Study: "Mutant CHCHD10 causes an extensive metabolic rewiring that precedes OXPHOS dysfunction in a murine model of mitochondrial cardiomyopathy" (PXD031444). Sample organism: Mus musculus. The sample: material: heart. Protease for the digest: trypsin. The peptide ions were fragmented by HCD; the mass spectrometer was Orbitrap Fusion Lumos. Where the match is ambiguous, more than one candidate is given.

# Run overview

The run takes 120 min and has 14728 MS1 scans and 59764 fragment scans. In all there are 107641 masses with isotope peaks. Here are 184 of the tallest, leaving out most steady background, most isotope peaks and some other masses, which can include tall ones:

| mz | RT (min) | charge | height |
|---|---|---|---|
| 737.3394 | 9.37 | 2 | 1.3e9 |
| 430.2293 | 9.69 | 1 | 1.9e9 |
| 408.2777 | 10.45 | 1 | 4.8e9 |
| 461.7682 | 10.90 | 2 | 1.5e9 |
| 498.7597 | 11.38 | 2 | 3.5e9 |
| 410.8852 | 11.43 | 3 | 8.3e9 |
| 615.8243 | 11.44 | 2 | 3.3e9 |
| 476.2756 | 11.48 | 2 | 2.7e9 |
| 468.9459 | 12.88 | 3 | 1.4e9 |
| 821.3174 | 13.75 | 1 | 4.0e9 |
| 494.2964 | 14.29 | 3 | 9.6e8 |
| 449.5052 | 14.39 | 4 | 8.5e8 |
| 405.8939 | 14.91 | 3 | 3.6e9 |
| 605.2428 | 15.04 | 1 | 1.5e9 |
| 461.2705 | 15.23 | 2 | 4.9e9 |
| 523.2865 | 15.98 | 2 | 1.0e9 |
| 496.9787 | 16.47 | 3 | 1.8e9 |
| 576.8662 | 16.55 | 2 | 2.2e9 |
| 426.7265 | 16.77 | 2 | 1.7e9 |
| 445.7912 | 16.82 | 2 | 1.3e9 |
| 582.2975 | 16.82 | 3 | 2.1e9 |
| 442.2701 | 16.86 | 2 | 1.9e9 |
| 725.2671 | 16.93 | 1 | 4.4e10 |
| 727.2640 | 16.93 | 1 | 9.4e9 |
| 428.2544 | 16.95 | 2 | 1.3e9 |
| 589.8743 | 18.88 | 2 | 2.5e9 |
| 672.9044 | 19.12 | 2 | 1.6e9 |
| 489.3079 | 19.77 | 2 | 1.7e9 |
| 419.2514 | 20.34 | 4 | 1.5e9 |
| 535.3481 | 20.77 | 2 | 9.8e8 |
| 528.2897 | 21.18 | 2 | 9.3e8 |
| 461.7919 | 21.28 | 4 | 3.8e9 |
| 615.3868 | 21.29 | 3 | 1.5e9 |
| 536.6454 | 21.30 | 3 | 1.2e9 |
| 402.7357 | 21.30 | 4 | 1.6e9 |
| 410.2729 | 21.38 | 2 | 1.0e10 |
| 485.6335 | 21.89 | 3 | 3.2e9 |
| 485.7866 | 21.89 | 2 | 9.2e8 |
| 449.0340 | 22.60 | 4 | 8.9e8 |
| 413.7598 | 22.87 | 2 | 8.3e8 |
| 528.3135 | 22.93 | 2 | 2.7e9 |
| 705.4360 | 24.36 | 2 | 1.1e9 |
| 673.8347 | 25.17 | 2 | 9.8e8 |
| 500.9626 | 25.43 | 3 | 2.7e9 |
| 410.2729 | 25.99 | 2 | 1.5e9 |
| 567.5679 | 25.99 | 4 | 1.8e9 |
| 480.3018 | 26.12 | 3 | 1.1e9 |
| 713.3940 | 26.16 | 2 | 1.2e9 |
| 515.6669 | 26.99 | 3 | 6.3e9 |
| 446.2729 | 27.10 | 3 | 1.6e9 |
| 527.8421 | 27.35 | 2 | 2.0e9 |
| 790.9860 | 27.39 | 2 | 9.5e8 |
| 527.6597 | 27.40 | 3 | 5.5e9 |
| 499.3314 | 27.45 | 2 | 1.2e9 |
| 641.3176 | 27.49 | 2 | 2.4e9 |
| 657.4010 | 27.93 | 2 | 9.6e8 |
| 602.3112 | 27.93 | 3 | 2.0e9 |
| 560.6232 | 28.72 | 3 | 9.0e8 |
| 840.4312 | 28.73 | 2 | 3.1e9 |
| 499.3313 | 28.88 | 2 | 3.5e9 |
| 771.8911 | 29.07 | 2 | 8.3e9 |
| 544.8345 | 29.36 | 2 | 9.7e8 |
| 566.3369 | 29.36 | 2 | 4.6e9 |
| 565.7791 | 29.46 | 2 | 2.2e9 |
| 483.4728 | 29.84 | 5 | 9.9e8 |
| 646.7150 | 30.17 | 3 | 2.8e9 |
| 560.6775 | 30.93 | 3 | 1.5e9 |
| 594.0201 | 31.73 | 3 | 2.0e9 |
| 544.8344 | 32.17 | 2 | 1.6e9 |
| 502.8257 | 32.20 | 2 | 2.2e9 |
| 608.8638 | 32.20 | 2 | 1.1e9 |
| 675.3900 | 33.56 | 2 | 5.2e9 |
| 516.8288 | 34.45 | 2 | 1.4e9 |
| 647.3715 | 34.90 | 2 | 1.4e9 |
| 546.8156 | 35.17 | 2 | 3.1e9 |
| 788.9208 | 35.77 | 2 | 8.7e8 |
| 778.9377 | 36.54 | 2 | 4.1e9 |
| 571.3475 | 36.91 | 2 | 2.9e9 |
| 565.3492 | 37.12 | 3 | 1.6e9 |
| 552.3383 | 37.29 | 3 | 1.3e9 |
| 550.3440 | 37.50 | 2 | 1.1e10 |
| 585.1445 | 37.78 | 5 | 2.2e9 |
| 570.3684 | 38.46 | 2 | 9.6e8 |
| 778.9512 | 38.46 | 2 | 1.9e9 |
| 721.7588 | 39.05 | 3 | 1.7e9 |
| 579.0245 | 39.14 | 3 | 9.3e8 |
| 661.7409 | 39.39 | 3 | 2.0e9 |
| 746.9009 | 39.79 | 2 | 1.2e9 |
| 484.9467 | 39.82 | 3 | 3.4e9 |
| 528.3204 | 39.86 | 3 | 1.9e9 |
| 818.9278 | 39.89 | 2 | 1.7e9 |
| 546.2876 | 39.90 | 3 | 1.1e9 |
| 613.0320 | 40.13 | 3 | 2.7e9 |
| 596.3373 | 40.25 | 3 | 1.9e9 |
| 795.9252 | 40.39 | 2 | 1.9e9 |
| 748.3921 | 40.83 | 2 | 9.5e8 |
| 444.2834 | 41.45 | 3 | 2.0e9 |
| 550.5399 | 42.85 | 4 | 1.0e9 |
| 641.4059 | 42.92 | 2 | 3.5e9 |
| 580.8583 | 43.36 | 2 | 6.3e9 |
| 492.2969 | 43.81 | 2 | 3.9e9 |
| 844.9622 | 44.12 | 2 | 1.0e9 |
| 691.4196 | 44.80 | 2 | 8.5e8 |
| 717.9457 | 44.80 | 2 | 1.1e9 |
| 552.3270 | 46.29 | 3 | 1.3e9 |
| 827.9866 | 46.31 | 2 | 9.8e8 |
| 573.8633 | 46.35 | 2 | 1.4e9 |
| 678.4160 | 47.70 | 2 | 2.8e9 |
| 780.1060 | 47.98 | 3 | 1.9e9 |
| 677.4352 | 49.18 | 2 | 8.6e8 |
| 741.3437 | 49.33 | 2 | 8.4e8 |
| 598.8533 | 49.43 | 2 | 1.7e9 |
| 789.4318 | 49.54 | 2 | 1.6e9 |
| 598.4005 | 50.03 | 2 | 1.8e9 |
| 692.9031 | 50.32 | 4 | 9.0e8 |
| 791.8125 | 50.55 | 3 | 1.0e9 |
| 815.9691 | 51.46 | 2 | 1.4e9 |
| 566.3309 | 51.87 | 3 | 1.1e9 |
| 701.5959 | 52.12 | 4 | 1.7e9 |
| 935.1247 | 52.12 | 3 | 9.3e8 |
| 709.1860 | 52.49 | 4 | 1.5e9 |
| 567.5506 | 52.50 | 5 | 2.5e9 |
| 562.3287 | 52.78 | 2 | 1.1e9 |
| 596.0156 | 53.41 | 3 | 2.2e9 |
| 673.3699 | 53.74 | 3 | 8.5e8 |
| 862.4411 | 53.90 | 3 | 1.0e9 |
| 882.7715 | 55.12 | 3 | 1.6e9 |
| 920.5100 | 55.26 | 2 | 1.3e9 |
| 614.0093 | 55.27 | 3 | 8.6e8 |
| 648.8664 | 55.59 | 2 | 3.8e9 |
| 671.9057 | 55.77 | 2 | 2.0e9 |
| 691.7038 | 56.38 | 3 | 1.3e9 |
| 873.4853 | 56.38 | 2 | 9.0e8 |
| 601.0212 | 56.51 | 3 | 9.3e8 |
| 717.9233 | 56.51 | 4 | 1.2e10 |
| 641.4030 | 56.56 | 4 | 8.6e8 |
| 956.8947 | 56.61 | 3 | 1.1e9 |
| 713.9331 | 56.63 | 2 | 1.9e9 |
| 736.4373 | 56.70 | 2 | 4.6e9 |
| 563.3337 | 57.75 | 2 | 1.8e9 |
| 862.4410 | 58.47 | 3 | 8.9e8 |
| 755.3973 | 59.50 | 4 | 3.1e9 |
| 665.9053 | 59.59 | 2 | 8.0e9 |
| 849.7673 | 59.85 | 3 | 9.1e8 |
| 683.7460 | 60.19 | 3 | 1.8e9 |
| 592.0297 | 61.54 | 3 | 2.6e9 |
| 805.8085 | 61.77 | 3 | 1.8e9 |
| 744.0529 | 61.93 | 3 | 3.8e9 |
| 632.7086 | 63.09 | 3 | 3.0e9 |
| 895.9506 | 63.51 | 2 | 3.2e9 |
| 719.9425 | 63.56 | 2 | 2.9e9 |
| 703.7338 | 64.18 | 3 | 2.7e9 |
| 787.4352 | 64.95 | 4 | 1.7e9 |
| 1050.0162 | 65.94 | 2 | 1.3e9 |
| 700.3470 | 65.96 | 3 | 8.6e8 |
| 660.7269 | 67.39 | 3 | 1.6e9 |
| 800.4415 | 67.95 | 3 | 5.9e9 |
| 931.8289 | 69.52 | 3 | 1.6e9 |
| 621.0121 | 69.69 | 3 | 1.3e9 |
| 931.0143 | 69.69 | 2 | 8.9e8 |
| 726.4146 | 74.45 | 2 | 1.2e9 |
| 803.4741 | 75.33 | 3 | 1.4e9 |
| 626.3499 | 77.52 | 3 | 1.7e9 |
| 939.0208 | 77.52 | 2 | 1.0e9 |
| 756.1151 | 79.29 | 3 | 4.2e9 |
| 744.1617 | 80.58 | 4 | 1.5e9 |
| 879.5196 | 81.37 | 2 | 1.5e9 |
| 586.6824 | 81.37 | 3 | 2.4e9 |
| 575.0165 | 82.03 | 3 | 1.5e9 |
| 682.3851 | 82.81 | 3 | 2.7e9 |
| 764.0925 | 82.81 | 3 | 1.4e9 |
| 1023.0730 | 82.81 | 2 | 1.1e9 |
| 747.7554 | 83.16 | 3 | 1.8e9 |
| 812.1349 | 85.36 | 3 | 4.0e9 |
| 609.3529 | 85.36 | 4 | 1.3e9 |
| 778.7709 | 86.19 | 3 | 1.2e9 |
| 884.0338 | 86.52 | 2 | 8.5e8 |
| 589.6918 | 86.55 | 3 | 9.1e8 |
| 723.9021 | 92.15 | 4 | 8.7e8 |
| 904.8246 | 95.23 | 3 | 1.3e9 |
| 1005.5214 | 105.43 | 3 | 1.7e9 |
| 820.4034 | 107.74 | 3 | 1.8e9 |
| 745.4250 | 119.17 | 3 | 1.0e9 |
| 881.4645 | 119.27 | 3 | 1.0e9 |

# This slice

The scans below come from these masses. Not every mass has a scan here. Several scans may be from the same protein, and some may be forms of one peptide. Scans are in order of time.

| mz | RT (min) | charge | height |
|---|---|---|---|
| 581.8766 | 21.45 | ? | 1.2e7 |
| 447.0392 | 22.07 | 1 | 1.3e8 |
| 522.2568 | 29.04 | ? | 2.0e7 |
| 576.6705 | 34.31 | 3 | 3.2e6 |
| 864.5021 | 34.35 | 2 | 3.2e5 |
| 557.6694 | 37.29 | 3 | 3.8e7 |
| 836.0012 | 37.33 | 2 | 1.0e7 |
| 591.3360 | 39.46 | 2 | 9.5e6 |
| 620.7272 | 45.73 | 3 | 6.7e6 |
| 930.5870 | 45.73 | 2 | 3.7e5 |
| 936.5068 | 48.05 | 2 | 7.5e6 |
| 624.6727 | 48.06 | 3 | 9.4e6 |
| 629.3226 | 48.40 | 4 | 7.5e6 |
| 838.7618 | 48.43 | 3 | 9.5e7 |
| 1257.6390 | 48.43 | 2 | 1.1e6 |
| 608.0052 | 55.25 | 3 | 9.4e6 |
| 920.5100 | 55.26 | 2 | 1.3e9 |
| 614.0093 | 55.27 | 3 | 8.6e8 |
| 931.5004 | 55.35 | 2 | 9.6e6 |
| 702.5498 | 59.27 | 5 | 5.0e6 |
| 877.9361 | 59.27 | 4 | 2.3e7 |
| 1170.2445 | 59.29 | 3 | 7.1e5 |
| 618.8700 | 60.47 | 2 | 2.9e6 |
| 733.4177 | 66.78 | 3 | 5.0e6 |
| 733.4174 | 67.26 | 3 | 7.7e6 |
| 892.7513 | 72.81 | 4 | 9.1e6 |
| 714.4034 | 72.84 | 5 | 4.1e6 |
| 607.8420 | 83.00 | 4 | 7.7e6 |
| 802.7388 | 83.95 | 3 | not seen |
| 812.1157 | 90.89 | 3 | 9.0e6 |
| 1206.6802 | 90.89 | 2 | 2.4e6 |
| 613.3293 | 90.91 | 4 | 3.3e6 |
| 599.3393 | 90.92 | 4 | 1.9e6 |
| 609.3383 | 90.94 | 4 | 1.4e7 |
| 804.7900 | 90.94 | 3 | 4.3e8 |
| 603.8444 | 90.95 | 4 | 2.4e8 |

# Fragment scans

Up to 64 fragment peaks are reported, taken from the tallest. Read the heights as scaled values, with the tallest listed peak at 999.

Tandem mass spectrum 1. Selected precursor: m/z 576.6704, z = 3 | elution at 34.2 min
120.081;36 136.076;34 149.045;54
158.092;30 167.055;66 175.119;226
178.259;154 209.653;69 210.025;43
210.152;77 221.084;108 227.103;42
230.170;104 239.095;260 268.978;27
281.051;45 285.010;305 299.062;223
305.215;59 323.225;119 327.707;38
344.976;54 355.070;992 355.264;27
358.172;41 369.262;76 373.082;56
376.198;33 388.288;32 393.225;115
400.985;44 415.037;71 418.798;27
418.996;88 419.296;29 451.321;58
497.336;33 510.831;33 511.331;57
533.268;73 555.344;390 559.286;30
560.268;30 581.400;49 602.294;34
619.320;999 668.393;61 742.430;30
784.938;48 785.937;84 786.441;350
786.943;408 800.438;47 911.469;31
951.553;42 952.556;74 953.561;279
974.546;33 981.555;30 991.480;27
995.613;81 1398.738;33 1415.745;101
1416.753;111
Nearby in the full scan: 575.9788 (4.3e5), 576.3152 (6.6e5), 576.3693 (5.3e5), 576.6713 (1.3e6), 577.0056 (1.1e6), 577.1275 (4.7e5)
Fragment annotation: 175.119 y1, 393.225 y3, 619.320 y5, 991.480 y9, 369.262 b1(2+), 418.798 b2(2+), 555.344 b5(2+), 668.393 b7(2+), 158.092 y1-NH3, 376.198 y3-NH3, 602.294 y5-NH3, 120.081 imm F, 305.215 tag ion, 419.296 b2(2+) 13C
Top hit: [+304.2071]-K[+304.2071]VSADPEFAR
P(correct): 0.99
Source protein: Carbonyl reductase [NADPH] 2 (Cbr2, P08074)

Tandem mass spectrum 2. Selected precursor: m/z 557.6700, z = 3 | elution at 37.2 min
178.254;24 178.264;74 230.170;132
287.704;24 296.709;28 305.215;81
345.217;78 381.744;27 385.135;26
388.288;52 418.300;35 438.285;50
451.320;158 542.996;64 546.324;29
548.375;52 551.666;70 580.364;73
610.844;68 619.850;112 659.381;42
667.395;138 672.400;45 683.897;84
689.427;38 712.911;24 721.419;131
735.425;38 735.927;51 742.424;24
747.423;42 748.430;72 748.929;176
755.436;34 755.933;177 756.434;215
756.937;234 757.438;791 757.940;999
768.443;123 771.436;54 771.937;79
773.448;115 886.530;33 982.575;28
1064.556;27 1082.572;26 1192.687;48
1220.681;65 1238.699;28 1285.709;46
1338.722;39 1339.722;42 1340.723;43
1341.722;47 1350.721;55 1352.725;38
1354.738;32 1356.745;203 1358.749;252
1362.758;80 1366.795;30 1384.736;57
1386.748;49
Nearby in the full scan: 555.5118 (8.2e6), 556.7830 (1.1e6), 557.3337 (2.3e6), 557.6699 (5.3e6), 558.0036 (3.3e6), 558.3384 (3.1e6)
Fragment annotation: 451.320 y1, 580.364 y2, 667.395 y3, 768.443 y4, 982.575 y6, 418.300 b1, 287.704 b2(2+), 689.427 b3, 345.217 b3(2+), 546.324 b7(2+), 1220.681 b8, 610.844 b8(2+), 672.400 b3-NH3, 773.448 b4-NH3, 886.530 b5-NH3, 1192.687 a8, 551.666 parent-H2O(3+), 305.215 tag ion
Top hit: [+304.2071]-LRDTLTSEK[+304.2071]
P(correct): 0.99
Source protein: Calcyclin-binding protein (Cacybp, Q9CXW3)

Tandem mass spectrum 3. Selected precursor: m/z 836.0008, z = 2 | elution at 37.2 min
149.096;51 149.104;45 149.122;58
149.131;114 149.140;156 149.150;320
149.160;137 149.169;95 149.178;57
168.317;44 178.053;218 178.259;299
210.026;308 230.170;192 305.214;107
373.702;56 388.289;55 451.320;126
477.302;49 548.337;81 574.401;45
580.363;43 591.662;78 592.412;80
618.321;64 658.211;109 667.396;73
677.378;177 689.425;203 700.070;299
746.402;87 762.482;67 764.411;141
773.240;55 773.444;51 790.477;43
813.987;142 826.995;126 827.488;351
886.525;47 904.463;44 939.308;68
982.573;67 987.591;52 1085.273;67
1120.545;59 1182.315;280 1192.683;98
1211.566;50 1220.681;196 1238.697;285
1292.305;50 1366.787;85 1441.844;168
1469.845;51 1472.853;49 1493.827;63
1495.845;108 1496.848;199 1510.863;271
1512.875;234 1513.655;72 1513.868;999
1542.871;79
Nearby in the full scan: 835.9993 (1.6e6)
Same neutral mass as scan 2, in a different charge state and at about the same time. Shared peaks include scan 2's b3, b8, y1, y2, y3 and y6.
Fragment annotation: 451.320 y1, 580.363 y2, 667.396 y3, 982.573 y6, 574.401 b2, 689.425 b3, 790.477 b4, 1220.681 b8, 773.444 b4-NH3, 886.525 b5-NH3, 762.482 a4, 1192.683 a8, 826.995 parent-H2O(2+), 827.488 parent-NH3(2+), 305.214 tag ion
Top hit: [+304.2071]-LRDTLTSEK[+304.2071]
P(correct): 0.99
Source protein: Calcyclin-binding protein (Cacybp, Q9CXW3)

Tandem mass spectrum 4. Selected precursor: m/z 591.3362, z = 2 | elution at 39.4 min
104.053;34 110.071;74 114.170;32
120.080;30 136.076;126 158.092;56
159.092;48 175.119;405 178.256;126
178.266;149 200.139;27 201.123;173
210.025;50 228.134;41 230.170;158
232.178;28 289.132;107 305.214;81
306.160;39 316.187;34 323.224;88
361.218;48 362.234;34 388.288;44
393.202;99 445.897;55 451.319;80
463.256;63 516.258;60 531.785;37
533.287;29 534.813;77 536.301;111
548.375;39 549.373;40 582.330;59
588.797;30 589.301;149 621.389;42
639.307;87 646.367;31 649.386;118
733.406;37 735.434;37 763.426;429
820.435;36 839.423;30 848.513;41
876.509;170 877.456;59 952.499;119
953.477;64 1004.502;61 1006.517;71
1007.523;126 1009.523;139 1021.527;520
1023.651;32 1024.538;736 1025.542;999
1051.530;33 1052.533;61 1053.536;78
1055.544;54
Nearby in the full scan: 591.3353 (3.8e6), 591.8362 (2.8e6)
Fragment annotation: 175.119 y1, 306.160 y2, 533.287 y4, 646.367 y5, 733.406 y6, 820.435 y7, 362.234 b1, 536.301 b3, 649.386 b4, 763.426 b5, 876.509 b6, 158.092 y1-NH3, 289.132 y2-NH3, 516.258 y4-NH3, 621.389 a4, 735.434 a5, 848.513 a6, 582.330 parent-H2O(2+), 104.053 imm M, 305.214 tag ion
Top hit: [+304.2071]-GSSLNIMR
P(correct): 0.99
Source protein: Ketosamine-3-kinase (Fn3krp, Q8K274)

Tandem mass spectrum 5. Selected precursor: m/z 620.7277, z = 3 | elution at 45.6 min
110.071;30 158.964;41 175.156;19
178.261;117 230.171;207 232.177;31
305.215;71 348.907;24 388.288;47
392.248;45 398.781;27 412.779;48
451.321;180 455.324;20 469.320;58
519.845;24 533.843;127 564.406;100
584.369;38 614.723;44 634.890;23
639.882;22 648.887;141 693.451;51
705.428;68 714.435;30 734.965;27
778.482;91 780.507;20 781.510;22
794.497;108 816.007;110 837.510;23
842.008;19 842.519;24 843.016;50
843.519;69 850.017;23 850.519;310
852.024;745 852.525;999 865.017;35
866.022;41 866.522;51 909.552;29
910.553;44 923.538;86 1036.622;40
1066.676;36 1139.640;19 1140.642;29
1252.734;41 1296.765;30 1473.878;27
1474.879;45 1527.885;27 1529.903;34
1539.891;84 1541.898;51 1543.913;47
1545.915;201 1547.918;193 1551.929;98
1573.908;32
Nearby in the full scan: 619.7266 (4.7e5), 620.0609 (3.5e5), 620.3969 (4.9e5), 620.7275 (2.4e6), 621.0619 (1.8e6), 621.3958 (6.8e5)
Fragment annotation: 451.321 y1, 564.406 y2, 693.451 y3, 794.497 y4, 923.538 y5, 1036.622 y6, 734.965 y7(2+), 392.248 b1, 412.779 b2(2+), 469.320 b3(2+), 1066.676 b4, 533.843 b4(2+), 584.369 b5(2+), 1296.765 b6, 648.887 b6(2+), 705.428 b7(2+), 639.882 b6-H2O(2+), 614.723 parent-H2O(3+), 305.215 tag ion
Top hit: [+304.2071]-SK[+304.2071]IETELK[+304.2071]
P(correct): 0.99
Source protein: Calcyclin-binding protein (Cacybp, Q9CXW3)

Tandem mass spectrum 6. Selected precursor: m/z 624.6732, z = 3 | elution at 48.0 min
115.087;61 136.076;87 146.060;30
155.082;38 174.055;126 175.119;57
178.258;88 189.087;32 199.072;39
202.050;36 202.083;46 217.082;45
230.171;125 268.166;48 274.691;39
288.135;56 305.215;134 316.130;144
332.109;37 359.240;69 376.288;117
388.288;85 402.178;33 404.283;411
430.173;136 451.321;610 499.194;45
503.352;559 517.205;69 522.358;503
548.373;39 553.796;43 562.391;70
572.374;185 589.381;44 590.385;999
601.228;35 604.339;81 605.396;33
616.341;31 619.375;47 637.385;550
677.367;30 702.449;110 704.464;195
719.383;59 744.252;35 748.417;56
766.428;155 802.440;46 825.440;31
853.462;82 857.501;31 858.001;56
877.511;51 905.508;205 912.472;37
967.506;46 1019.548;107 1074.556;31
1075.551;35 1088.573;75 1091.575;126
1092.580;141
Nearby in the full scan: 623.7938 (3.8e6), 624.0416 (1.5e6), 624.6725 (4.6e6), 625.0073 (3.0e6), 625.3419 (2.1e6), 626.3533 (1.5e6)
Fragment annotation: 451.321 y1, 522.358 y2, 637.385 y3, 766.428 y4, 853.462 y5, 967.506 y6, 404.283 b1, 503.352 b2, 590.385 b3, 905.508 b5, 1019.548 b6, 619.375 y3-H2O, 748.417 y4-H2O, 572.374 b3-H2O, 1088.573 b7-H2O, 376.288 a1, 562.391 a3, 877.511 a5, 189.087 internal SE-CO, 199.072 internal SE-H2O, 202.083 internal NS, 217.082 internal SE, 288.135 internal PW[+31.9898]-CO, 316.130 internal PW[+31.9898], 332.109 internal SED, 430.173 internal PW[+31.9898]N, 517.205 internal SPW[+31.9898]N, 305.215 tag ion
Top hit: [+304.2071]-VVSPW[+31.9898]NSEDAK[+304.2071]
P(correct): 0.90
Source protein: Pyruvate dehydrogenase E1 component subunit beta, mitochondrial (Pdhb, Q9D051)

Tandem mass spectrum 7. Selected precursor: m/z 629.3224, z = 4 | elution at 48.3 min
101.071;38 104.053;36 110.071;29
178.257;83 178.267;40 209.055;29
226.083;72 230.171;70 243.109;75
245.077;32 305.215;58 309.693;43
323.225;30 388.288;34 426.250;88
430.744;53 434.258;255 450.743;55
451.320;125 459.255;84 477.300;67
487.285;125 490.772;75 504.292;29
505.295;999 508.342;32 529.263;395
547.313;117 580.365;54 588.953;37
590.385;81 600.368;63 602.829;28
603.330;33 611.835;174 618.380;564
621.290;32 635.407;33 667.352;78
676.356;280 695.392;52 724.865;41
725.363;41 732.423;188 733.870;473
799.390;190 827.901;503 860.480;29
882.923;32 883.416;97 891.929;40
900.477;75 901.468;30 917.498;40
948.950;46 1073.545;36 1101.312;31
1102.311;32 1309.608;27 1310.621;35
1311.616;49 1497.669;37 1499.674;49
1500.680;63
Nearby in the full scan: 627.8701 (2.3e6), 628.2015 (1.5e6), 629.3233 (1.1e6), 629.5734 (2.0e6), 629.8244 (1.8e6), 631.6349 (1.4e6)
Fragment annotation: 451.320 y1, 580.365 y2, 695.392 y3, 426.250 y4(2+), 490.772 y5(2+), 547.313 y6(2+), 611.835 y7(2+), 676.356 y8(2+), 733.870 y9(2+), 799.390 y10(2+), 827.901 y11(2+), 891.929 y12(2+), 948.950 y13(2+), 434.258 b1, 505.295 b2, 618.380 b3, 732.423 b4, 860.480 b5, 917.498 b6, 602.829 y7-H2O(2+), 667.352 y8-H2O(2+), 724.865 y9-H2O(2+), 725.363 y9-NH3(2+), 882.923 y12-H2O(2+), 883.416 y12-NH3(2+), 487.285 b2-H2O, 600.368 b3-H2O, 900.477 b6-NH3, 477.300 a2, 590.385 a3, 243.109 internal NQ, 245.077 internal DE, 101.071 imm Q, 104.053 imm M, 305.215 tag ion, 603.330 y7-H2O(2+) 13C
Top hit: [+304.2071]-EAINQGMDEELERDEK[+304.2071]
P(correct): 0.99
Source protein: Pyruvate dehydrogenase E1 component subunit beta, mitochondrial (Pdhb, Q9D051)

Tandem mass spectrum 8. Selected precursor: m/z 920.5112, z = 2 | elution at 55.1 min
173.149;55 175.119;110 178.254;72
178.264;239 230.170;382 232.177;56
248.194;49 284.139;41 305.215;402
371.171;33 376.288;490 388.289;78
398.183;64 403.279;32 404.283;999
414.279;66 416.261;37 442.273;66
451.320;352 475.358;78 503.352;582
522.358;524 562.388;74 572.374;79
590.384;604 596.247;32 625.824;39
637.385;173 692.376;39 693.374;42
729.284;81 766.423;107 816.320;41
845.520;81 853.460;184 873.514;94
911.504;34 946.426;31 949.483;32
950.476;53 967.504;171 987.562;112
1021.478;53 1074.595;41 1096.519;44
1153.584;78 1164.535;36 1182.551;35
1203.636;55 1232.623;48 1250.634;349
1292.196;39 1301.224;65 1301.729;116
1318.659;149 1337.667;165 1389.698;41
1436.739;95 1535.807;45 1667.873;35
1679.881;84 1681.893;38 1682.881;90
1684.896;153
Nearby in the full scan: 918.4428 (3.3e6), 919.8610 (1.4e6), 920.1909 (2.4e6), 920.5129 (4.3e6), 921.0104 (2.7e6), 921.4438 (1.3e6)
Against scan 6, this peptide measures about 31.99 Da lighter. The peaks in common include that scan's b2, b3, y1, y2, y3, y4, y5 and y6. Moved by the same mass: that scan's b5 to 873.514, b6 to 987.562.
Fragment annotation: 451.320 y1, 522.358 y2, 637.385 y3, 766.423 y4, 853.460 y5, 967.504 y6, 1153.584 y7, 1250.634 y8, 625.824 y8(2+), 1337.667 y9, 1436.739 y10, 404.283 b1, 503.352 b2, 590.384 b3, 873.514 b5, 987.562 b6, 1074.595 b7, 1203.636 b8, 1318.659 b9, 1389.698 b10, 950.476 y6-NH3, 1232.623 y8-H2O, 572.374 b3-H2O, 376.288 a1, 475.358 a2, 562.388 a3, 845.520 a5, 911.504 parent-H2O(2+), 284.139 internal PW, 371.171 internal SPW, 398.183 internal PWN, 729.284 internal PWNSED, 305.215 tag ion
Top hit: [+304.2071]-VVSPWNSEDAK[+304.2071]
P(correct): 0.99
Source protein: Pyruvate dehydrogenase E1 component subunit beta, mitochondrial (Pdhb, Q9D051)

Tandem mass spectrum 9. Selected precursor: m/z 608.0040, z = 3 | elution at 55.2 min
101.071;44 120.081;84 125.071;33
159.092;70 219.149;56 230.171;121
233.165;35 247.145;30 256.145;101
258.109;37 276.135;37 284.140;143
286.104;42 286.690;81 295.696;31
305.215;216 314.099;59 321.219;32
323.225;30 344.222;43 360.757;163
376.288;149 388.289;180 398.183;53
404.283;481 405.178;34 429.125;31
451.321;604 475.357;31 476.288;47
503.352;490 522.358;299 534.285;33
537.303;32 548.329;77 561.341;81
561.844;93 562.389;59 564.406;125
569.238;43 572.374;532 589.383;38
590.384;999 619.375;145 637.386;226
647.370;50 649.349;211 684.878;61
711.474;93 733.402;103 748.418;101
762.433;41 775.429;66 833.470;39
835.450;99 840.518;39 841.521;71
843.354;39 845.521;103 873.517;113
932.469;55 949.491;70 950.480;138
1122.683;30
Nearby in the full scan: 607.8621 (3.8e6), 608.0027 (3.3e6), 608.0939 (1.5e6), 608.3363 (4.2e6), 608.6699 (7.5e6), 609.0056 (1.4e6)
Fragment annotation: 451.321 y1, 522.358 y2, 637.386 y3, 748.418 y4, 835.450 y5, 949.491 y6, 404.283 b1, 503.352 b2, 590.384 b3, 873.517 b5, 619.375 y3-H2O, 932.469 y6-NH3, 572.374 b3-H2O, 376.288 a1, 475.357 a2, 562.389 a3, 845.521 a5, 256.145 internal PW-CO, 284.140 internal PW, 314.099 internal SE[-18.0106]D, 398.183 internal PWN, 159.092 imm W, 305.215 tag ion
Top hit: [+304.2071]-VVSPWNSE[-18.0106]DAK[+304.2071]
P(correct): 0.45
Alternatives: [+304.2071]-VVSPWNSED[-18.0106]AK[+304.2071] - 0.25; [+304.2071]-VVSPWNS[-18.0106]EDAK[+304.2071] - 0.20
Source protein: Pyruvate dehydrogenase E1 component subunit beta, mitochondrial (Pdhb, Q9D051)

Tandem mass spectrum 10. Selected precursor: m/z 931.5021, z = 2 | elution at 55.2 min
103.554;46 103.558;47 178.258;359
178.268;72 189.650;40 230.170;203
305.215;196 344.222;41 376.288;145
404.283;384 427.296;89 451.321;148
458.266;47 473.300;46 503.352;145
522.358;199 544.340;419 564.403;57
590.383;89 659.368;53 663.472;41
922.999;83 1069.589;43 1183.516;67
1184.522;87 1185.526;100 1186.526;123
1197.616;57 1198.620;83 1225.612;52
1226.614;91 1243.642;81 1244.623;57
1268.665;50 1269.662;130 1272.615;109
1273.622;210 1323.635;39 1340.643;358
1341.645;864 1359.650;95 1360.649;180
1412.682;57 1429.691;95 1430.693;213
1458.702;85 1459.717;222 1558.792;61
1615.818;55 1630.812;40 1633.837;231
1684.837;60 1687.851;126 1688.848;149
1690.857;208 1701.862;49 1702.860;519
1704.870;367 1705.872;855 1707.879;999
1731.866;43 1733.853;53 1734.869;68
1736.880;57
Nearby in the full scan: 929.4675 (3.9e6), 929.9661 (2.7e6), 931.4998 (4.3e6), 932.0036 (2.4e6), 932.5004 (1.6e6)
Compared with scan 8, this peptide measures about 21.98 Da heavier. Recurring here: scan 8's b1, b2, b3, y1 and y2. Moved by the same mass: that scan's b8 to 1225.612, b9 to 1340.643, y8 to 1272.615, y9 to 1359.650.
Fragment annotation: 451.321 y1, 522.358 y2, 1272.615 y8, 1359.650 y9, 404.283 b1, 503.352 b2, 590.383 b3, 1225.612 b8, 1340.643 b9, 1341.645 y9-H2O, 376.288 a1, 1197.616 a8, 305.215 tag ion, 1198.620 a8 13C
Top hit: [+304.2071]-VVSPWNSEDAK[+304.2071] with a sodium ion in place of a proton (+21.982 Da) (unlocalised)
P(correct): 0.90
Source protein: Pyruvate dehydrogenase E1 component subunit beta, mitochondrial (Pdhb, Q9D051)

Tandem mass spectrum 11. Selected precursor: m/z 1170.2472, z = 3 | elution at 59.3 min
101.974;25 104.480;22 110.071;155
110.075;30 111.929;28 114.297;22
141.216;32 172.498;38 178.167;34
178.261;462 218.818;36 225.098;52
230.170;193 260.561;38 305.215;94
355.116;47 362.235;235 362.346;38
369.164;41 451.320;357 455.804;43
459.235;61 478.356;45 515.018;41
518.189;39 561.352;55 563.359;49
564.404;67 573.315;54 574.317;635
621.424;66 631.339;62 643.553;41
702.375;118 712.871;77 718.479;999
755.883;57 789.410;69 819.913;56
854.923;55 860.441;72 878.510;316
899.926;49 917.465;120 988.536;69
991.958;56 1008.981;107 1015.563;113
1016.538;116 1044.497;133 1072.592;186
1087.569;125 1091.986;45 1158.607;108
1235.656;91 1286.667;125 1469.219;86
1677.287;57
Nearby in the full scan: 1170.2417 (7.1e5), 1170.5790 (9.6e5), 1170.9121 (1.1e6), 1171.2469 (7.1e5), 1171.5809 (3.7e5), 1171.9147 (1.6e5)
Fragment annotation: 451.320 y1, 564.404 y2, 621.424 y3, 718.479 y4, 878.510 y5, 1015.563 y6, 1072.592 y7, 1235.656 y8, 362.235 b1, 574.317 b3, 631.339 b4, 702.375 b5, 789.410 b6, 860.441 b7, 917.465 b8, 1016.538 b9, 1087.569 b10, 1158.607 b11, 1286.667 b12, 755.883 b14(2+), 819.913 b15(2+), 899.926 b16(2+), 1008.981 b18(2+), 1044.497 b19(2+), 988.536 a9, 225.098 internal HS, 355.116 internal GHC[+57.0215], 110.071 imm H, 305.215 tag ion
Top hit: [+304.2071]-GPN[+0.9840]GASAGVAAQHSQC[+57.0215]FAAWYGHC[+57.0215]PGLK[+304.2071]
P(correct): 0.98
Source protein: Pyruvate dehydrogenase E1 component subunit beta, mitochondrial (Pdhb, Q9D051)

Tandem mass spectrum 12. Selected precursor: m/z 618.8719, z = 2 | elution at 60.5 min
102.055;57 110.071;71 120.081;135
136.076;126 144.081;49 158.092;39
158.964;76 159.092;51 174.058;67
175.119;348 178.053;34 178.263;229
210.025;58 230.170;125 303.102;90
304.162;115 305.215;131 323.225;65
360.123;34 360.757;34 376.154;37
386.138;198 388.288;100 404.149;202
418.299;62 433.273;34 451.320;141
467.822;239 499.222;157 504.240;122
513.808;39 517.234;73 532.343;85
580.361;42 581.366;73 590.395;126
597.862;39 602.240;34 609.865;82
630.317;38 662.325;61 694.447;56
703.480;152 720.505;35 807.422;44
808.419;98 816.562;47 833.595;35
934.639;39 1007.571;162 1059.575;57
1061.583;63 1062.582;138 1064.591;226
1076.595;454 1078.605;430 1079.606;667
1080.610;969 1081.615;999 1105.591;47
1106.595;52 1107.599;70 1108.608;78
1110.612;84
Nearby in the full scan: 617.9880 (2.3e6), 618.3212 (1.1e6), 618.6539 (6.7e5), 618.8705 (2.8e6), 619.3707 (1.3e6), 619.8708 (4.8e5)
Fragment annotation: 175.119 y1, 720.505 y3, 833.595 y4, 934.639 y5, 467.822 y5(2+), 532.343 y6(2+), 174.058 b1, 303.102 b2, 404.149 b3, 517.234 b4, 630.317 b5, 158.092 y1-NH3, 590.395 y2-NH3, 703.480 y3-NH3, 816.562 y4-NH3, 386.138 b3-H2O, 499.222 b4-H2O, 376.154 a3, 609.865 parent-H2O(2+), 102.055 imm E, 305.215 tag ion
Top hit: [+42.0106]-METLLK[+304.2071]R
P(correct): 0.99
Source protein: Ketosamine-3-kinase (Fn3krp, Q8K274)

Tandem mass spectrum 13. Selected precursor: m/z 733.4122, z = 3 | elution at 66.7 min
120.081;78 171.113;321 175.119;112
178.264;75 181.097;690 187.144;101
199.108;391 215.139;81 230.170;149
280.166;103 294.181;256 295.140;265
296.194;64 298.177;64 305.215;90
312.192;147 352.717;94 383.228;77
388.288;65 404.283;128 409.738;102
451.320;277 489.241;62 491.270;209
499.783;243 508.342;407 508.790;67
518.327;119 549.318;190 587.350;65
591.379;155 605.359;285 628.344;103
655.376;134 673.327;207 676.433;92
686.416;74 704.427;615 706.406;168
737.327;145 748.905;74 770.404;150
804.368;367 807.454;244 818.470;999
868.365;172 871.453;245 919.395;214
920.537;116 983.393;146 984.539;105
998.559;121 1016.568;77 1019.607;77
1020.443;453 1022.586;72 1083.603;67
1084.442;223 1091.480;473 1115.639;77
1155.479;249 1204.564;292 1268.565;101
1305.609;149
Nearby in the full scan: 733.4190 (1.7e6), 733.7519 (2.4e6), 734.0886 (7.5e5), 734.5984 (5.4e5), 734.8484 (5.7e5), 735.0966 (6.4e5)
Fragment annotation: 451.320 y1, 508.342 y2, 655.376 y3, 770.404 y4, 871.453 y5, 984.539 y6, 1083.603 y7, 404.283 b1, 518.327 b2, 605.359 b3, 704.427 b4, 818.470 b5, 1016.568 b7, 1115.639 b8, 591.379 y3-CH4SO, 706.406 y4-CH4SO, 807.454 y5-CH4SO, 920.537 y6-CH4SO, 1019.607 y7-CH4SO, 587.350 b3-H2O, 686.416 b4-H2O, 998.559 b7-H2O, 676.433 a4, 280.166 internal PTV-H2O, 298.177 internal PTV, 305.215 tag ion
Top hit: [+304.2071]-VNSVNPTVVLTDM[+15.9949]GK[+304.2071]
P(correct): 0.90
Source protein: Carbonyl reductase [NADPH] 2 (Cbr2, P08074)

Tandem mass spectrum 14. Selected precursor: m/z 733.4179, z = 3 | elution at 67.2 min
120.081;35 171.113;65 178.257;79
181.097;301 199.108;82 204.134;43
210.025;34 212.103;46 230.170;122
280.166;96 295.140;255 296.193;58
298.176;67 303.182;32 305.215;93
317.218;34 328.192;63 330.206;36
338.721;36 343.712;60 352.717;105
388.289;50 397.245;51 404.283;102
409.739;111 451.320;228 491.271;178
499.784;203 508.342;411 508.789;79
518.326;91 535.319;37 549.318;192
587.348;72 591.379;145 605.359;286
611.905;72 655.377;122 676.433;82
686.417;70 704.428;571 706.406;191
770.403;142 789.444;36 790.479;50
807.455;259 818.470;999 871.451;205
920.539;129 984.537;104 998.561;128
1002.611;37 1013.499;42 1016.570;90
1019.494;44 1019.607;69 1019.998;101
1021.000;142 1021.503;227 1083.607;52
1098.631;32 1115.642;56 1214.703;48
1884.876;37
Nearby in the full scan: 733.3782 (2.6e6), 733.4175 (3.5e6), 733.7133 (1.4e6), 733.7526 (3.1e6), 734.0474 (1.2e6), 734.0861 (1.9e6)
The same precursor as scan 13. The peaks in common include scan 13's b8, y1, y2, y3, y4, y5, y6 and y7.
Fragment annotation: 451.320 y1, 508.342 y2, 655.377 y3, 328.192 y3(2+), 770.403 y4, 871.451 y5, 984.537 y6, 1083.607 y7, 404.283 b1, 518.326 b2, 605.359 b3, 704.428 b4, 818.470 b5, 1016.570 b7, 1115.642 b8, 1214.703 b9, 591.379 y3-CH4SO, 296.193 y3-CH4SO(2+), 706.406 y4-CH4SO, 807.455 y5-CH4SO, 920.539 y6-CH4SO, 1019.607 y7-CH4SO, 587.348 b3-H2O, 686.417 b4-H2O, 998.561 b7-H2O, 676.433 a4, 790.479 a5, 171.113 internal PT-CO, 181.097 internal PT-H2O, 199.108 internal PT, 212.103 internal NP, 280.166 internal PTV-H2O, 298.176 internal PTV, 397.245 internal PTVV, 305.215 tag ion
Top hit: [+304.2071]-VNSVNPTVVLTDM[+15.9949]GK[+304.2071]
P(correct): 0.99
Source protein: Carbonyl reductase [NADPH] 2 (Cbr2, P08074)

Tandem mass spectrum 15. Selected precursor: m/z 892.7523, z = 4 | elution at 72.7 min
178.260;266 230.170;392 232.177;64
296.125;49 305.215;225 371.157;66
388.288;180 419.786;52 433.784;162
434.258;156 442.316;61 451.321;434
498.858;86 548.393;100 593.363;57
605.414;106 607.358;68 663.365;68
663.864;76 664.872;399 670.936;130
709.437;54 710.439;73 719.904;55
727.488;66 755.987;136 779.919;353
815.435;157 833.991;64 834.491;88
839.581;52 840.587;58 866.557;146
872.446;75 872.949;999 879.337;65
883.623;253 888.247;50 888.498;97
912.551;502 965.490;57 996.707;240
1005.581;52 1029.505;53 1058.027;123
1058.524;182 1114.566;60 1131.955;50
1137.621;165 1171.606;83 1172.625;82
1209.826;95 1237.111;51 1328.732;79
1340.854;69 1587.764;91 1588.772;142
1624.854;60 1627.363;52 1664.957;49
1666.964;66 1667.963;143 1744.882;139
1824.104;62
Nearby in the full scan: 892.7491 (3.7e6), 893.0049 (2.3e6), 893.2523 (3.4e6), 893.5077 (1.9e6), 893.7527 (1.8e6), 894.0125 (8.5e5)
Fragment annotation: 451.321 y1, 883.623 y2, 442.316 y2(2+), 996.707 y3, 498.858 y3(2+), 548.393 y4(2+), 1209.826 y5, 605.414 y5(2+), 1340.854 y6, 670.936 y6(2+), 755.987 y8(2+), 1824.104 y11, 912.551 y11(2+), 1005.581 y13(2+), 434.258 b1, 866.557 b2, 433.784 b2(2+), 607.358 b5(2+), 1328.732 b6, 664.872 b6(2+), 779.919 b8(2+), 815.435 b9(2+), 1744.882 b10, 872.949 b10(2+), 1029.505 b13(2+), 1058.027 b14(2+), 1114.566 b15(2+), 1237.111 b17(2+), 888.247 parent-H2O(4+), 888.498 parent-NH3(4+), 371.157 internal ADPS, 305.215 tag ion, 1058.524 b14(2+) 13C
Top hit: [+304.2071]-EK[+304.2071]PSYDTEADPSEGLMNVLK[+304.2071]K[+304.2071]
P(correct): 0.99
Source protein: Calcyclin-binding protein (Cacybp, Q9CXW3)

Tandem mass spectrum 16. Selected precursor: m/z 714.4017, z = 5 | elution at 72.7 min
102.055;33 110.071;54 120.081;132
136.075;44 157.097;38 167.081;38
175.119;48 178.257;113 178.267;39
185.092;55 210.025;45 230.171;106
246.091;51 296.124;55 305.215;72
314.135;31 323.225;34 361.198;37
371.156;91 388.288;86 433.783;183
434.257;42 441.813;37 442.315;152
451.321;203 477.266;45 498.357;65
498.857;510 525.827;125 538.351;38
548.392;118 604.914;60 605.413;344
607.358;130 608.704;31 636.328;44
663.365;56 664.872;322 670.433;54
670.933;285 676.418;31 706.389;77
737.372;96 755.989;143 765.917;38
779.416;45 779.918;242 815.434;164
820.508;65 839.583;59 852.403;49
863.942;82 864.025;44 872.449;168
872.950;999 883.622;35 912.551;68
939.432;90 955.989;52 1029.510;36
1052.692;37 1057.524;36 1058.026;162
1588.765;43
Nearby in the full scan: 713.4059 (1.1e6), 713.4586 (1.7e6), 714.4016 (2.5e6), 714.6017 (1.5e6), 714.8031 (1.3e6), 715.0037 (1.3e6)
Same neutral mass as scan 15, at another charge and at about the same time. Recurring here: that scan's y2, y2(2+), y3(2+), y4(2+), y5(2+), y6(2+), y8(2+) and y11(2+).
Fragment annotation: 451.321 y1, 883.622 y2, 442.315 y2(2+), 498.857 y3(2+), 548.392 y4(2+), 605.413 y5(2+), 670.933 y6(2+), 755.989 y8(2+), 820.508 y9(2+), 864.025 y10(2+), 912.551 y11(2+), 608.704 y11(3+), 434.257 b1, 433.783 b2(2+), 525.827 b4(2+), 607.358 b5(2+), 664.872 b6(2+), 779.918 b8(2+), 815.434 b9(2+), 872.950 b10(2+), 1029.510 b13(2+), 1058.026 b14(2+), 706.389 b7-H2O(2+), 863.942 b10-H2O(2+), 955.989 b12-H2O(2+), 157.097 internal PS-CO, 167.081 internal PS-H2O, 185.092 internal PS, 246.091 internal MN, 296.124 internal PSE-H2O, 314.135 internal PSE, 371.156 internal ADPS, 102.055 imm E, 136.075 imm Y, 305.215 tag ion
Top hit: [+304.2071]-EK[+304.2071]PSYDTEADPSEGLMNVLK[+304.2071]K[+304.2071]
P(correct): 0.99
Source protein: Calcyclin-binding protein (Cacybp, Q9CXW3)

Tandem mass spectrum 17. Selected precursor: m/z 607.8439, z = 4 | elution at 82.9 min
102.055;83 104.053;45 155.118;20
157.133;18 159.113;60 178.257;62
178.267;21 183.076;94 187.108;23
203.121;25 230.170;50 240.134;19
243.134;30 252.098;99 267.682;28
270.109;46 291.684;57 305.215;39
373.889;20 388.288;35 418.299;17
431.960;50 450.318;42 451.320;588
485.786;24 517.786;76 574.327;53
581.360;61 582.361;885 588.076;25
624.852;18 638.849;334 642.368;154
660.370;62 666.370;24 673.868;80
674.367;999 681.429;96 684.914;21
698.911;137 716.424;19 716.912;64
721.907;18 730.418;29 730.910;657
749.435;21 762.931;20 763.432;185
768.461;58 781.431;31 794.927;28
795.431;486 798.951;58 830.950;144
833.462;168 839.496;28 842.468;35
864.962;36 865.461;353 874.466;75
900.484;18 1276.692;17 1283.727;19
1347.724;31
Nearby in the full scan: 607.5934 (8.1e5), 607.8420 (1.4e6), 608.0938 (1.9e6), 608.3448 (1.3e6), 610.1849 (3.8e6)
Fragment annotation: 451.320 y1, 582.361 y2, 291.684 y2(2+), 681.429 y3, 768.461 y4, 839.496 y5, 517.786 b6(2+), 574.327 b7(2+), 1276.692 b8, 638.849 b8(2+), 1347.724 b9, 674.367 b9(2+), 730.910 b10(2+), 795.431 b11(2+), 830.950 b12(2+), 874.466 b13(2+), 1283.727 b9-CH4SO, 721.907 b10-H2O(2+), 865.461 b13-H2O(2+), 159.113 internal SV-CO, 187.108 internal SV, 243.134 internal IE, 102.055 imm E, 104.053 imm M, 305.215 tag ion
Top hit: [+304.2071]-TIRPM[+15.9949]DIEAIEASVMK[+304.2071]
P(correct): 0.98
Source protein: Pyruvate dehydrogenase E1 component subunit beta, mitochondrial (Pdhb, Q9D051)

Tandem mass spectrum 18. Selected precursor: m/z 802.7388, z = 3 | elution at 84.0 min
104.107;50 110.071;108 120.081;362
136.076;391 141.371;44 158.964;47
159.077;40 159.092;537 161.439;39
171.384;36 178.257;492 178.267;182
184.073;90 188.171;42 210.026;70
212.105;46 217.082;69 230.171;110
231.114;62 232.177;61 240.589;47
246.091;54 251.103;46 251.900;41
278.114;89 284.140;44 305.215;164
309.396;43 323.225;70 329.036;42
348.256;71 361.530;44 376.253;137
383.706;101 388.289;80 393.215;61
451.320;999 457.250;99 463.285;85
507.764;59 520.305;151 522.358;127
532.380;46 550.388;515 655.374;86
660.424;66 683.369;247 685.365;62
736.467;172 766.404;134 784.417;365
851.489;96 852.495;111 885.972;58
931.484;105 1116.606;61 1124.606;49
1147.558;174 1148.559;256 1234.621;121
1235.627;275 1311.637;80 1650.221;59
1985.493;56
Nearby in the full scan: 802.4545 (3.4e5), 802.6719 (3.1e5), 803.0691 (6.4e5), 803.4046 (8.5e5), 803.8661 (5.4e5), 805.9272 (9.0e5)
Fragment annotation: 451.320 y1, 550.388 y2, 736.467 y3, 851.489 y4, 376.253 b1, 463.285 b2, 520.305 b3, 683.369 b4, 784.417 b5, 931.484 b6, 1147.558 b8, 532.380 y2-H2O, 766.404 b5-H2O, 348.256 a1, 655.374 a4, 217.082 internal TD, 246.091 internal NM, 278.114 internal YN, 120.081 imm F, 136.076 imm Y, 159.092 imm W, 305.215 tag ion
Top hit: [+304.2071]-ASGYTFTDYNMDWVK[+304.2071]
P(correct): 0.99
Source protein: Immunoglobulin heavy variable V1-18 (Ighv1-18, A0A0A6YXN4)

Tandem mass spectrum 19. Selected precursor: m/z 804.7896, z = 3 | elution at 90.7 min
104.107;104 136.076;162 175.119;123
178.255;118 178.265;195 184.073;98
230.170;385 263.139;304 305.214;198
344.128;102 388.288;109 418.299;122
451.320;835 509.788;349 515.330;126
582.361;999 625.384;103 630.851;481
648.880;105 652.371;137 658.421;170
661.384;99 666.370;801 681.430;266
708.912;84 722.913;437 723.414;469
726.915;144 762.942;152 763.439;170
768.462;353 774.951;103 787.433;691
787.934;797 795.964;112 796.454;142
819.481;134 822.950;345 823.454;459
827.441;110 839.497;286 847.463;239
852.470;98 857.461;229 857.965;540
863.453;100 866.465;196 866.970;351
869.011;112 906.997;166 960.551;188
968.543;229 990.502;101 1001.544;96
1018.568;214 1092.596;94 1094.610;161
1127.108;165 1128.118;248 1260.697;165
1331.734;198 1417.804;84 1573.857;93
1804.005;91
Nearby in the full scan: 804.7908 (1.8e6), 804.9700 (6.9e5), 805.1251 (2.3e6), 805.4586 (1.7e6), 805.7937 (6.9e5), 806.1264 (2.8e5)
Relative to scan 17, the neutral mass is about 16.00 Da lighter. Shared peaks include that scan's y1, y2, y3, y4 and y5. Shifted by that mass, divided by the ion's charge: that scan's b6(2+) to 509.788, b8 to 1260.697, b8(2+) to 630.851, b9 to 1331.734, b9(2+) to 666.370.
Fragment annotation: 451.320 y1, 582.361 y2, 681.430 y3, 768.462 y4, 839.497 y5, 968.543 y6, 1018.568 b6, 509.788 b6(2+), 1260.697 b8, 630.851 b8(2+), 1331.734 b9, 666.370 b9(2+), 722.913 b10(2+), 1573.857 b11, 787.433 b11(2+), 822.950 b12(2+), 866.465 b13(2+), 658.421 b3-NH3, 1001.544 b6-NH3, 857.461 b13-H2O(2+), 906.997 b14-H2O(2+), 344.128 internal PMD, 305.214 tag ion, 723.414 b10(2+) 13C, 787.934 b11(2+) 13C, 823.454 b12(2+) 13C, 866.970 b13(2+) 13C
Top hit: [+304.2071]-TIRPMDIEAIEASVMK[+304.2071]
P(correct): 0.98
Source protein: Pyruvate dehydrogenase E1 component subunit beta, mitochondrial (Pdhb, Q9D051)

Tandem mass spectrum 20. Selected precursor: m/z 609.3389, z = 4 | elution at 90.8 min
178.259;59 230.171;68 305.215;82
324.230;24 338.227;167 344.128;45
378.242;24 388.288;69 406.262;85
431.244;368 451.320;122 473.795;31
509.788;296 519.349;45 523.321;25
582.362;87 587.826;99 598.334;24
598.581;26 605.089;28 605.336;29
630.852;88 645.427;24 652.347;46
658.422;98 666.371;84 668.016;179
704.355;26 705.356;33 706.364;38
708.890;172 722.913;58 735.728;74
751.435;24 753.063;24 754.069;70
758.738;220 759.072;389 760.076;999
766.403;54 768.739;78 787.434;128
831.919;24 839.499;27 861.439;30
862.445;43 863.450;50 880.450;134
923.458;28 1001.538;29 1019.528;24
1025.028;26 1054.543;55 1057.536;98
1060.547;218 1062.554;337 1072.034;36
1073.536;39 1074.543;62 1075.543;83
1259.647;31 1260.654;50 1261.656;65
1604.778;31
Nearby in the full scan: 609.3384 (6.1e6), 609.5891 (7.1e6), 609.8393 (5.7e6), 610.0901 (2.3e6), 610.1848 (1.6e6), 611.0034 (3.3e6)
Compared with scan 19, the neutral mass is about 21.98 Da heavier. The peaks in common include scan 19's b6(2+), b8(2+), b9(2+), b10(2+), y1, y2 and y5.
Fragment annotation: 451.320 y1, 582.362 y2, 839.499 y5, 587.826 y8(2+), 652.347 y9(2+), 708.890 y10(2+), 766.403 y11(2+), 831.919 y12(2+), 880.450 y13(2+), 406.262 b1, 519.349 b2, 338.227 b3(2+), 509.788 b6(2+), 630.852 b8(2+), 666.371 b9(2+), 722.913 b10(2+), 751.435 y4-NH3, 658.422 b3-NH3, 378.242 b4-NH3(2+), 1001.538 b6-NH3, 344.128 internal PMD, 305.215 tag ion
Top hit: [+304.2071]-TIRPMDIEAIEASVMK[+304.2071] with a sodium ion in place of a proton (+21.982 Da) (unlocalised)
P(correct): 0.90
Source protein: Pyruvate dehydrogenase E1 component subunit beta, mitochondrial (Pdhb, Q9D051)

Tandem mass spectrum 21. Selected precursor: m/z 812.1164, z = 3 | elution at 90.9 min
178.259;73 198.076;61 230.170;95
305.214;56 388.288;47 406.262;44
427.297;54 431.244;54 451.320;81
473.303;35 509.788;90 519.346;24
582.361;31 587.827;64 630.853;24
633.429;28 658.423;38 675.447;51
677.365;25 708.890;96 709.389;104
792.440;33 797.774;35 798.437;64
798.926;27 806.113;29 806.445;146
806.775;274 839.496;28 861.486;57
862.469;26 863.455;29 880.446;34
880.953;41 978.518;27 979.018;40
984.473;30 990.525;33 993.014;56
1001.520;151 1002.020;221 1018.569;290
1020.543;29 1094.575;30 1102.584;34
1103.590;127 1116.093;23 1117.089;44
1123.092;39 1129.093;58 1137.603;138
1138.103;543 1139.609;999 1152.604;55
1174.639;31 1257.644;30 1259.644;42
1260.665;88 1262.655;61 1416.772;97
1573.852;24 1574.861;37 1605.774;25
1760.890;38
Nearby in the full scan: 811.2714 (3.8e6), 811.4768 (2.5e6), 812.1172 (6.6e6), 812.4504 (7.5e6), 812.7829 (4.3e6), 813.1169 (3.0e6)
The same neutral mass and time as scan 20, whose b2, b6(2+), b8(2+), y2, y5, y8(2+), y10(2+) and y13(2+) recur. So this is probably the same peptide, although on its own this scan gives no match.
Fragment annotation: -
Top hit: unidentified

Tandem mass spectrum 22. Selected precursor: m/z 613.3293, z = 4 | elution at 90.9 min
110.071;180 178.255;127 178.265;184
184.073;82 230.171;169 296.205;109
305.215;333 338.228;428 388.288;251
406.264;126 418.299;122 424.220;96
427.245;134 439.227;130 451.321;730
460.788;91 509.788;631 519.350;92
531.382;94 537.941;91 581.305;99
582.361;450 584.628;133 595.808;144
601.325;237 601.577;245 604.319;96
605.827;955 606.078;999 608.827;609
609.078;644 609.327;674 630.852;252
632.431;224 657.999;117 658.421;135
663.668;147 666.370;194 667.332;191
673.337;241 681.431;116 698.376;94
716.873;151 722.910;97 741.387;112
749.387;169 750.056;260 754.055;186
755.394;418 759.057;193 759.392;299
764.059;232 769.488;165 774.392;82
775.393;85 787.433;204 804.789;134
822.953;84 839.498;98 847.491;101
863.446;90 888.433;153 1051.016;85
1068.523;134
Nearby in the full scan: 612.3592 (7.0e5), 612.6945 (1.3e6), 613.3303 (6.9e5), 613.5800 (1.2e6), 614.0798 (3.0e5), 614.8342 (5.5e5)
Fragment annotation: -
Top hit: unknown

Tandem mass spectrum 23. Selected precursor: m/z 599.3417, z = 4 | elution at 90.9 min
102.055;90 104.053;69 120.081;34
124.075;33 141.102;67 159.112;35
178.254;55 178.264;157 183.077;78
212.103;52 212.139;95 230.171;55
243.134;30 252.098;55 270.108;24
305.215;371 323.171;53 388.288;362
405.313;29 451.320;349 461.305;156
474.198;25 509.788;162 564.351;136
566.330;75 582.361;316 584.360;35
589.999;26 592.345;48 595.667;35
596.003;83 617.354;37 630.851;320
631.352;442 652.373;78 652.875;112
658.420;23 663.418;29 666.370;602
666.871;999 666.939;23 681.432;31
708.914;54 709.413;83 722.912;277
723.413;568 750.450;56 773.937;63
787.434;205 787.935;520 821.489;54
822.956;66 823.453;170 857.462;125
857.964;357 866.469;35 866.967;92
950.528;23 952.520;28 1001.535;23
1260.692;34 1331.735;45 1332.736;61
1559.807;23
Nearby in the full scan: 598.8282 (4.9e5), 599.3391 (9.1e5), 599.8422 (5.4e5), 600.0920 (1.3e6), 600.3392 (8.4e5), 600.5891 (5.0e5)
Against scan 19, this peptide measures about 18.01 Da lighter. Shared peaks include that scan's b9, b9(2+), b10(2+), b11(2+), b12(2+), y1, y2 and y3. Shifted by that mass, divided by the ion's charge: scan 19's b13(2+) to 857.462, y4 to 750.450, y5 to 821.489, y6 to 950.528.
Fragment annotation: 451.320 y1, 582.361 y2, 681.432 y3, 750.450 y4, 821.489 y5, 950.528 y6, 509.788 b6(2+), 566.330 b7(2+), 1260.692 b8, 630.851 b8(2+), 1331.735 b9, 666.370 b9(2+), 722.912 b10(2+), 787.434 b11(2+), 822.956 b12(2+), 857.462 b13(2+), 564.351 y2-H2O, 663.418 y3-H2O, 658.420 b3-NH3, 1001.535 b6-NH3, 252.098 internal EAS[-18.0106]-H2O, 270.108 internal EAS[-18.0106], 102.055 imm E, 104.053 imm M, 305.215 tag ion, 631.352 b8(2+) 13C, 1332.736 b9 13C
Top hit: [+304.2071]-TIRPMDIEAIEAS[-18.0106]VMK[+304.2071]
P(correct): 0.90
Source protein: Pyruvate dehydrogenase E1 component subunit beta, mitochondrial (Pdhb, Q9D051)

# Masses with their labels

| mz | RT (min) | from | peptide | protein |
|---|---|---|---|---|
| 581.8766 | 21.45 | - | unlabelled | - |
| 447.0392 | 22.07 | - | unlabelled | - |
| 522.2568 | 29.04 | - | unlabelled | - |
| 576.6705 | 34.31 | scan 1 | [+304.2071]-K[+304.2071]VSADPEFAR | Cbr2 |
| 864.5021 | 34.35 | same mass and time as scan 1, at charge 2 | [+304.2071]-K[+304.2071]VSADPEFAR | Cbr2 |
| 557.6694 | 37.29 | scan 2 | [+304.2071]-LRDTLTSEK[+304.2071] | Cacybp |
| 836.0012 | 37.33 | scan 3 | [+304.2071]-LRDTLTSEK[+304.2071] | Cacybp |
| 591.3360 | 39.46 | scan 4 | [+304.2071]-GSSLNIMR | Fn3krp |
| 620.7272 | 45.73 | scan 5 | [+304.2071]-SK[+304.2071]IETELK[+304.2071] | Cacybp |
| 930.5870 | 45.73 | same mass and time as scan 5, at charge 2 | [+304.2071]-SK[+304.2071]IETELK[+304.2071] | Cacybp |
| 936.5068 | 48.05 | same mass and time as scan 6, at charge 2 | [+304.2071]-VVSPW[+31.9898]NSEDAK[+304.2071] | Pdhb |
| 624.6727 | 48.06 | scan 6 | [+304.2071]-VVSPW[+31.9898]NSEDAK[+304.2071] | Pdhb |
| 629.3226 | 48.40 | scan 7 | [+304.2071]-EAINQGMDEELERDEK[+304.2071] | Pdhb |
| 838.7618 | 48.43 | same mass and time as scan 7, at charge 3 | [+304.2071]-EAINQGMDEELERDEK[+304.2071] | Pdhb |
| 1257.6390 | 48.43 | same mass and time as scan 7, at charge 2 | [+304.2071]-EAINQGMDEELERDEK[+304.2071] | Pdhb |
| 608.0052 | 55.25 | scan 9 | [+304.2071]-VVSPWNSE[-18.0106]DAK[+304.2071] (site uncertain) | Pdhb |
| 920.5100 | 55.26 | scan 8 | [+304.2071]-VVSPWNSEDAK[+304.2071] | Pdhb |
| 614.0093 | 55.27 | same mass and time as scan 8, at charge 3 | [+304.2071]-VVSPWNSEDAK[+304.2071] | Pdhb |
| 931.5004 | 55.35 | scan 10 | [+304.2071]-VVSPWNSEDAK[+304.2071] plus a sodium ion in place of a proton (+21.982 Da), site not determined | Pdhb |
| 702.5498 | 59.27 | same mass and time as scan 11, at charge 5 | [+304.2071]-GPN[+0.9840]GASAGVAAQHSQC[+57.0215]FAAWYGHC[+57.0215]PGLK[+304.2071] | Pdhb |
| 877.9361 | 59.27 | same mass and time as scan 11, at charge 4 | [+304.2071]-GPN[+0.9840]GASAGVAAQHSQC[+57.0215]FAAWYGHC[+57.0215]PGLK[+304.2071] | Pdhb |
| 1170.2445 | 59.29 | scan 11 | [+304.2071]-GPN[+0.9840]GASAGVAAQHSQC[+57.0215]FAAWYGHC[+57.0215]PGLK[+304.2071] | Pdhb |
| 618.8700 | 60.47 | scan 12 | [+42.0106]-METLLK[+304.2071]R | Fn3krp |
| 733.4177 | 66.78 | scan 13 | [+304.2071]-VNSVNPTVVLTDM[+15.9949]GK[+304.2071] | Cbr2 |
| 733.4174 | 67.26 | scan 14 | [+304.2071]-VNSVNPTVVLTDM[+15.9949]GK[+304.2071] | Cbr2 |
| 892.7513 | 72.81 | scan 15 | [+304.2071]-EK[+304.2071]PSYDTEADPSEGLMNVLK[+304.2071]K[+304.2071] | Cacybp |
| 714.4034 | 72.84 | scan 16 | [+304.2071]-EK[+304.2071]PSYDTEADPSEGLMNVLK[+304.2071]K[+304.2071] | Cacybp |
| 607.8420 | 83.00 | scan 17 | [+304.2071]-TIRPM[+15.9949]DIEAIEASVMK[+304.2071] | Pdhb |
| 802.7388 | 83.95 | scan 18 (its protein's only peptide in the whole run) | [+304.2071]-ASGYTFTDYNMDWVK[+304.2071] | Ighv1-18 (rests on one peptide) |
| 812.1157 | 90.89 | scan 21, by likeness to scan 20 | [+304.2071]-TIRPMDIEAIEASVMK[+304.2071], carrying a sodium ion in place of a proton (+21.982 Da) at an undetermined site | Pdhb |
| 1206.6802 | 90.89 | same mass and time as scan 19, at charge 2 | [+304.2071]-TIRPMDIEAIEASVMK[+304.2071] | Pdhb |
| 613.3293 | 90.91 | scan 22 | unlabelled | - |
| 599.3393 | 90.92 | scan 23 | [+304.2071]-TIRPMDIEAIEAS[-18.0106]VMK[+304.2071] | Pdhb |
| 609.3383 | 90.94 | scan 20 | [+304.2071]-TIRPMDIEAIEASVMK[+304.2071] with a sodium ion in place of a proton (+21.982 Da); the site is not settled | Pdhb |
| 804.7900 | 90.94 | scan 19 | [+304.2071]-TIRPMDIEAIEASVMK[+304.2071] | Pdhb |
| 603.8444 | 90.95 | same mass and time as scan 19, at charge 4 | [+304.2071]-TIRPMDIEAIEASVMK[+304.2071] | Pdhb |

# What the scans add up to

- Scans 1, 13 and 14: 2 peptides of Carbonyl reductase [NADPH] 2 (Cbr2, P08074). These scans cover residues 174-198 of its 244 residues.
- Scans 2, 3, 5, 15 and 16: 3 peptides of Calcyclin-binding protein (Cacybp, Q9CXW3). These scans cover residues 27-43 and 178-198 of its 229 residues.
- Scans 4 and 12: 2 peptides of Ketosamine-3-kinase (Fn3krp, Q8K274). These scans cover residues 1-7 and 298-305 of its 309 residues.
- Scans 6, 7, 8, 9, 10, 11, 17, 19, 20 and 23: 4 peptides of Pyruvate dehydrogenase E1 component subunit beta, mitochondrial (Pdhb, Q9D051). These scans cover residues 37-52, 146-184 and 270-285 of its 359 residues.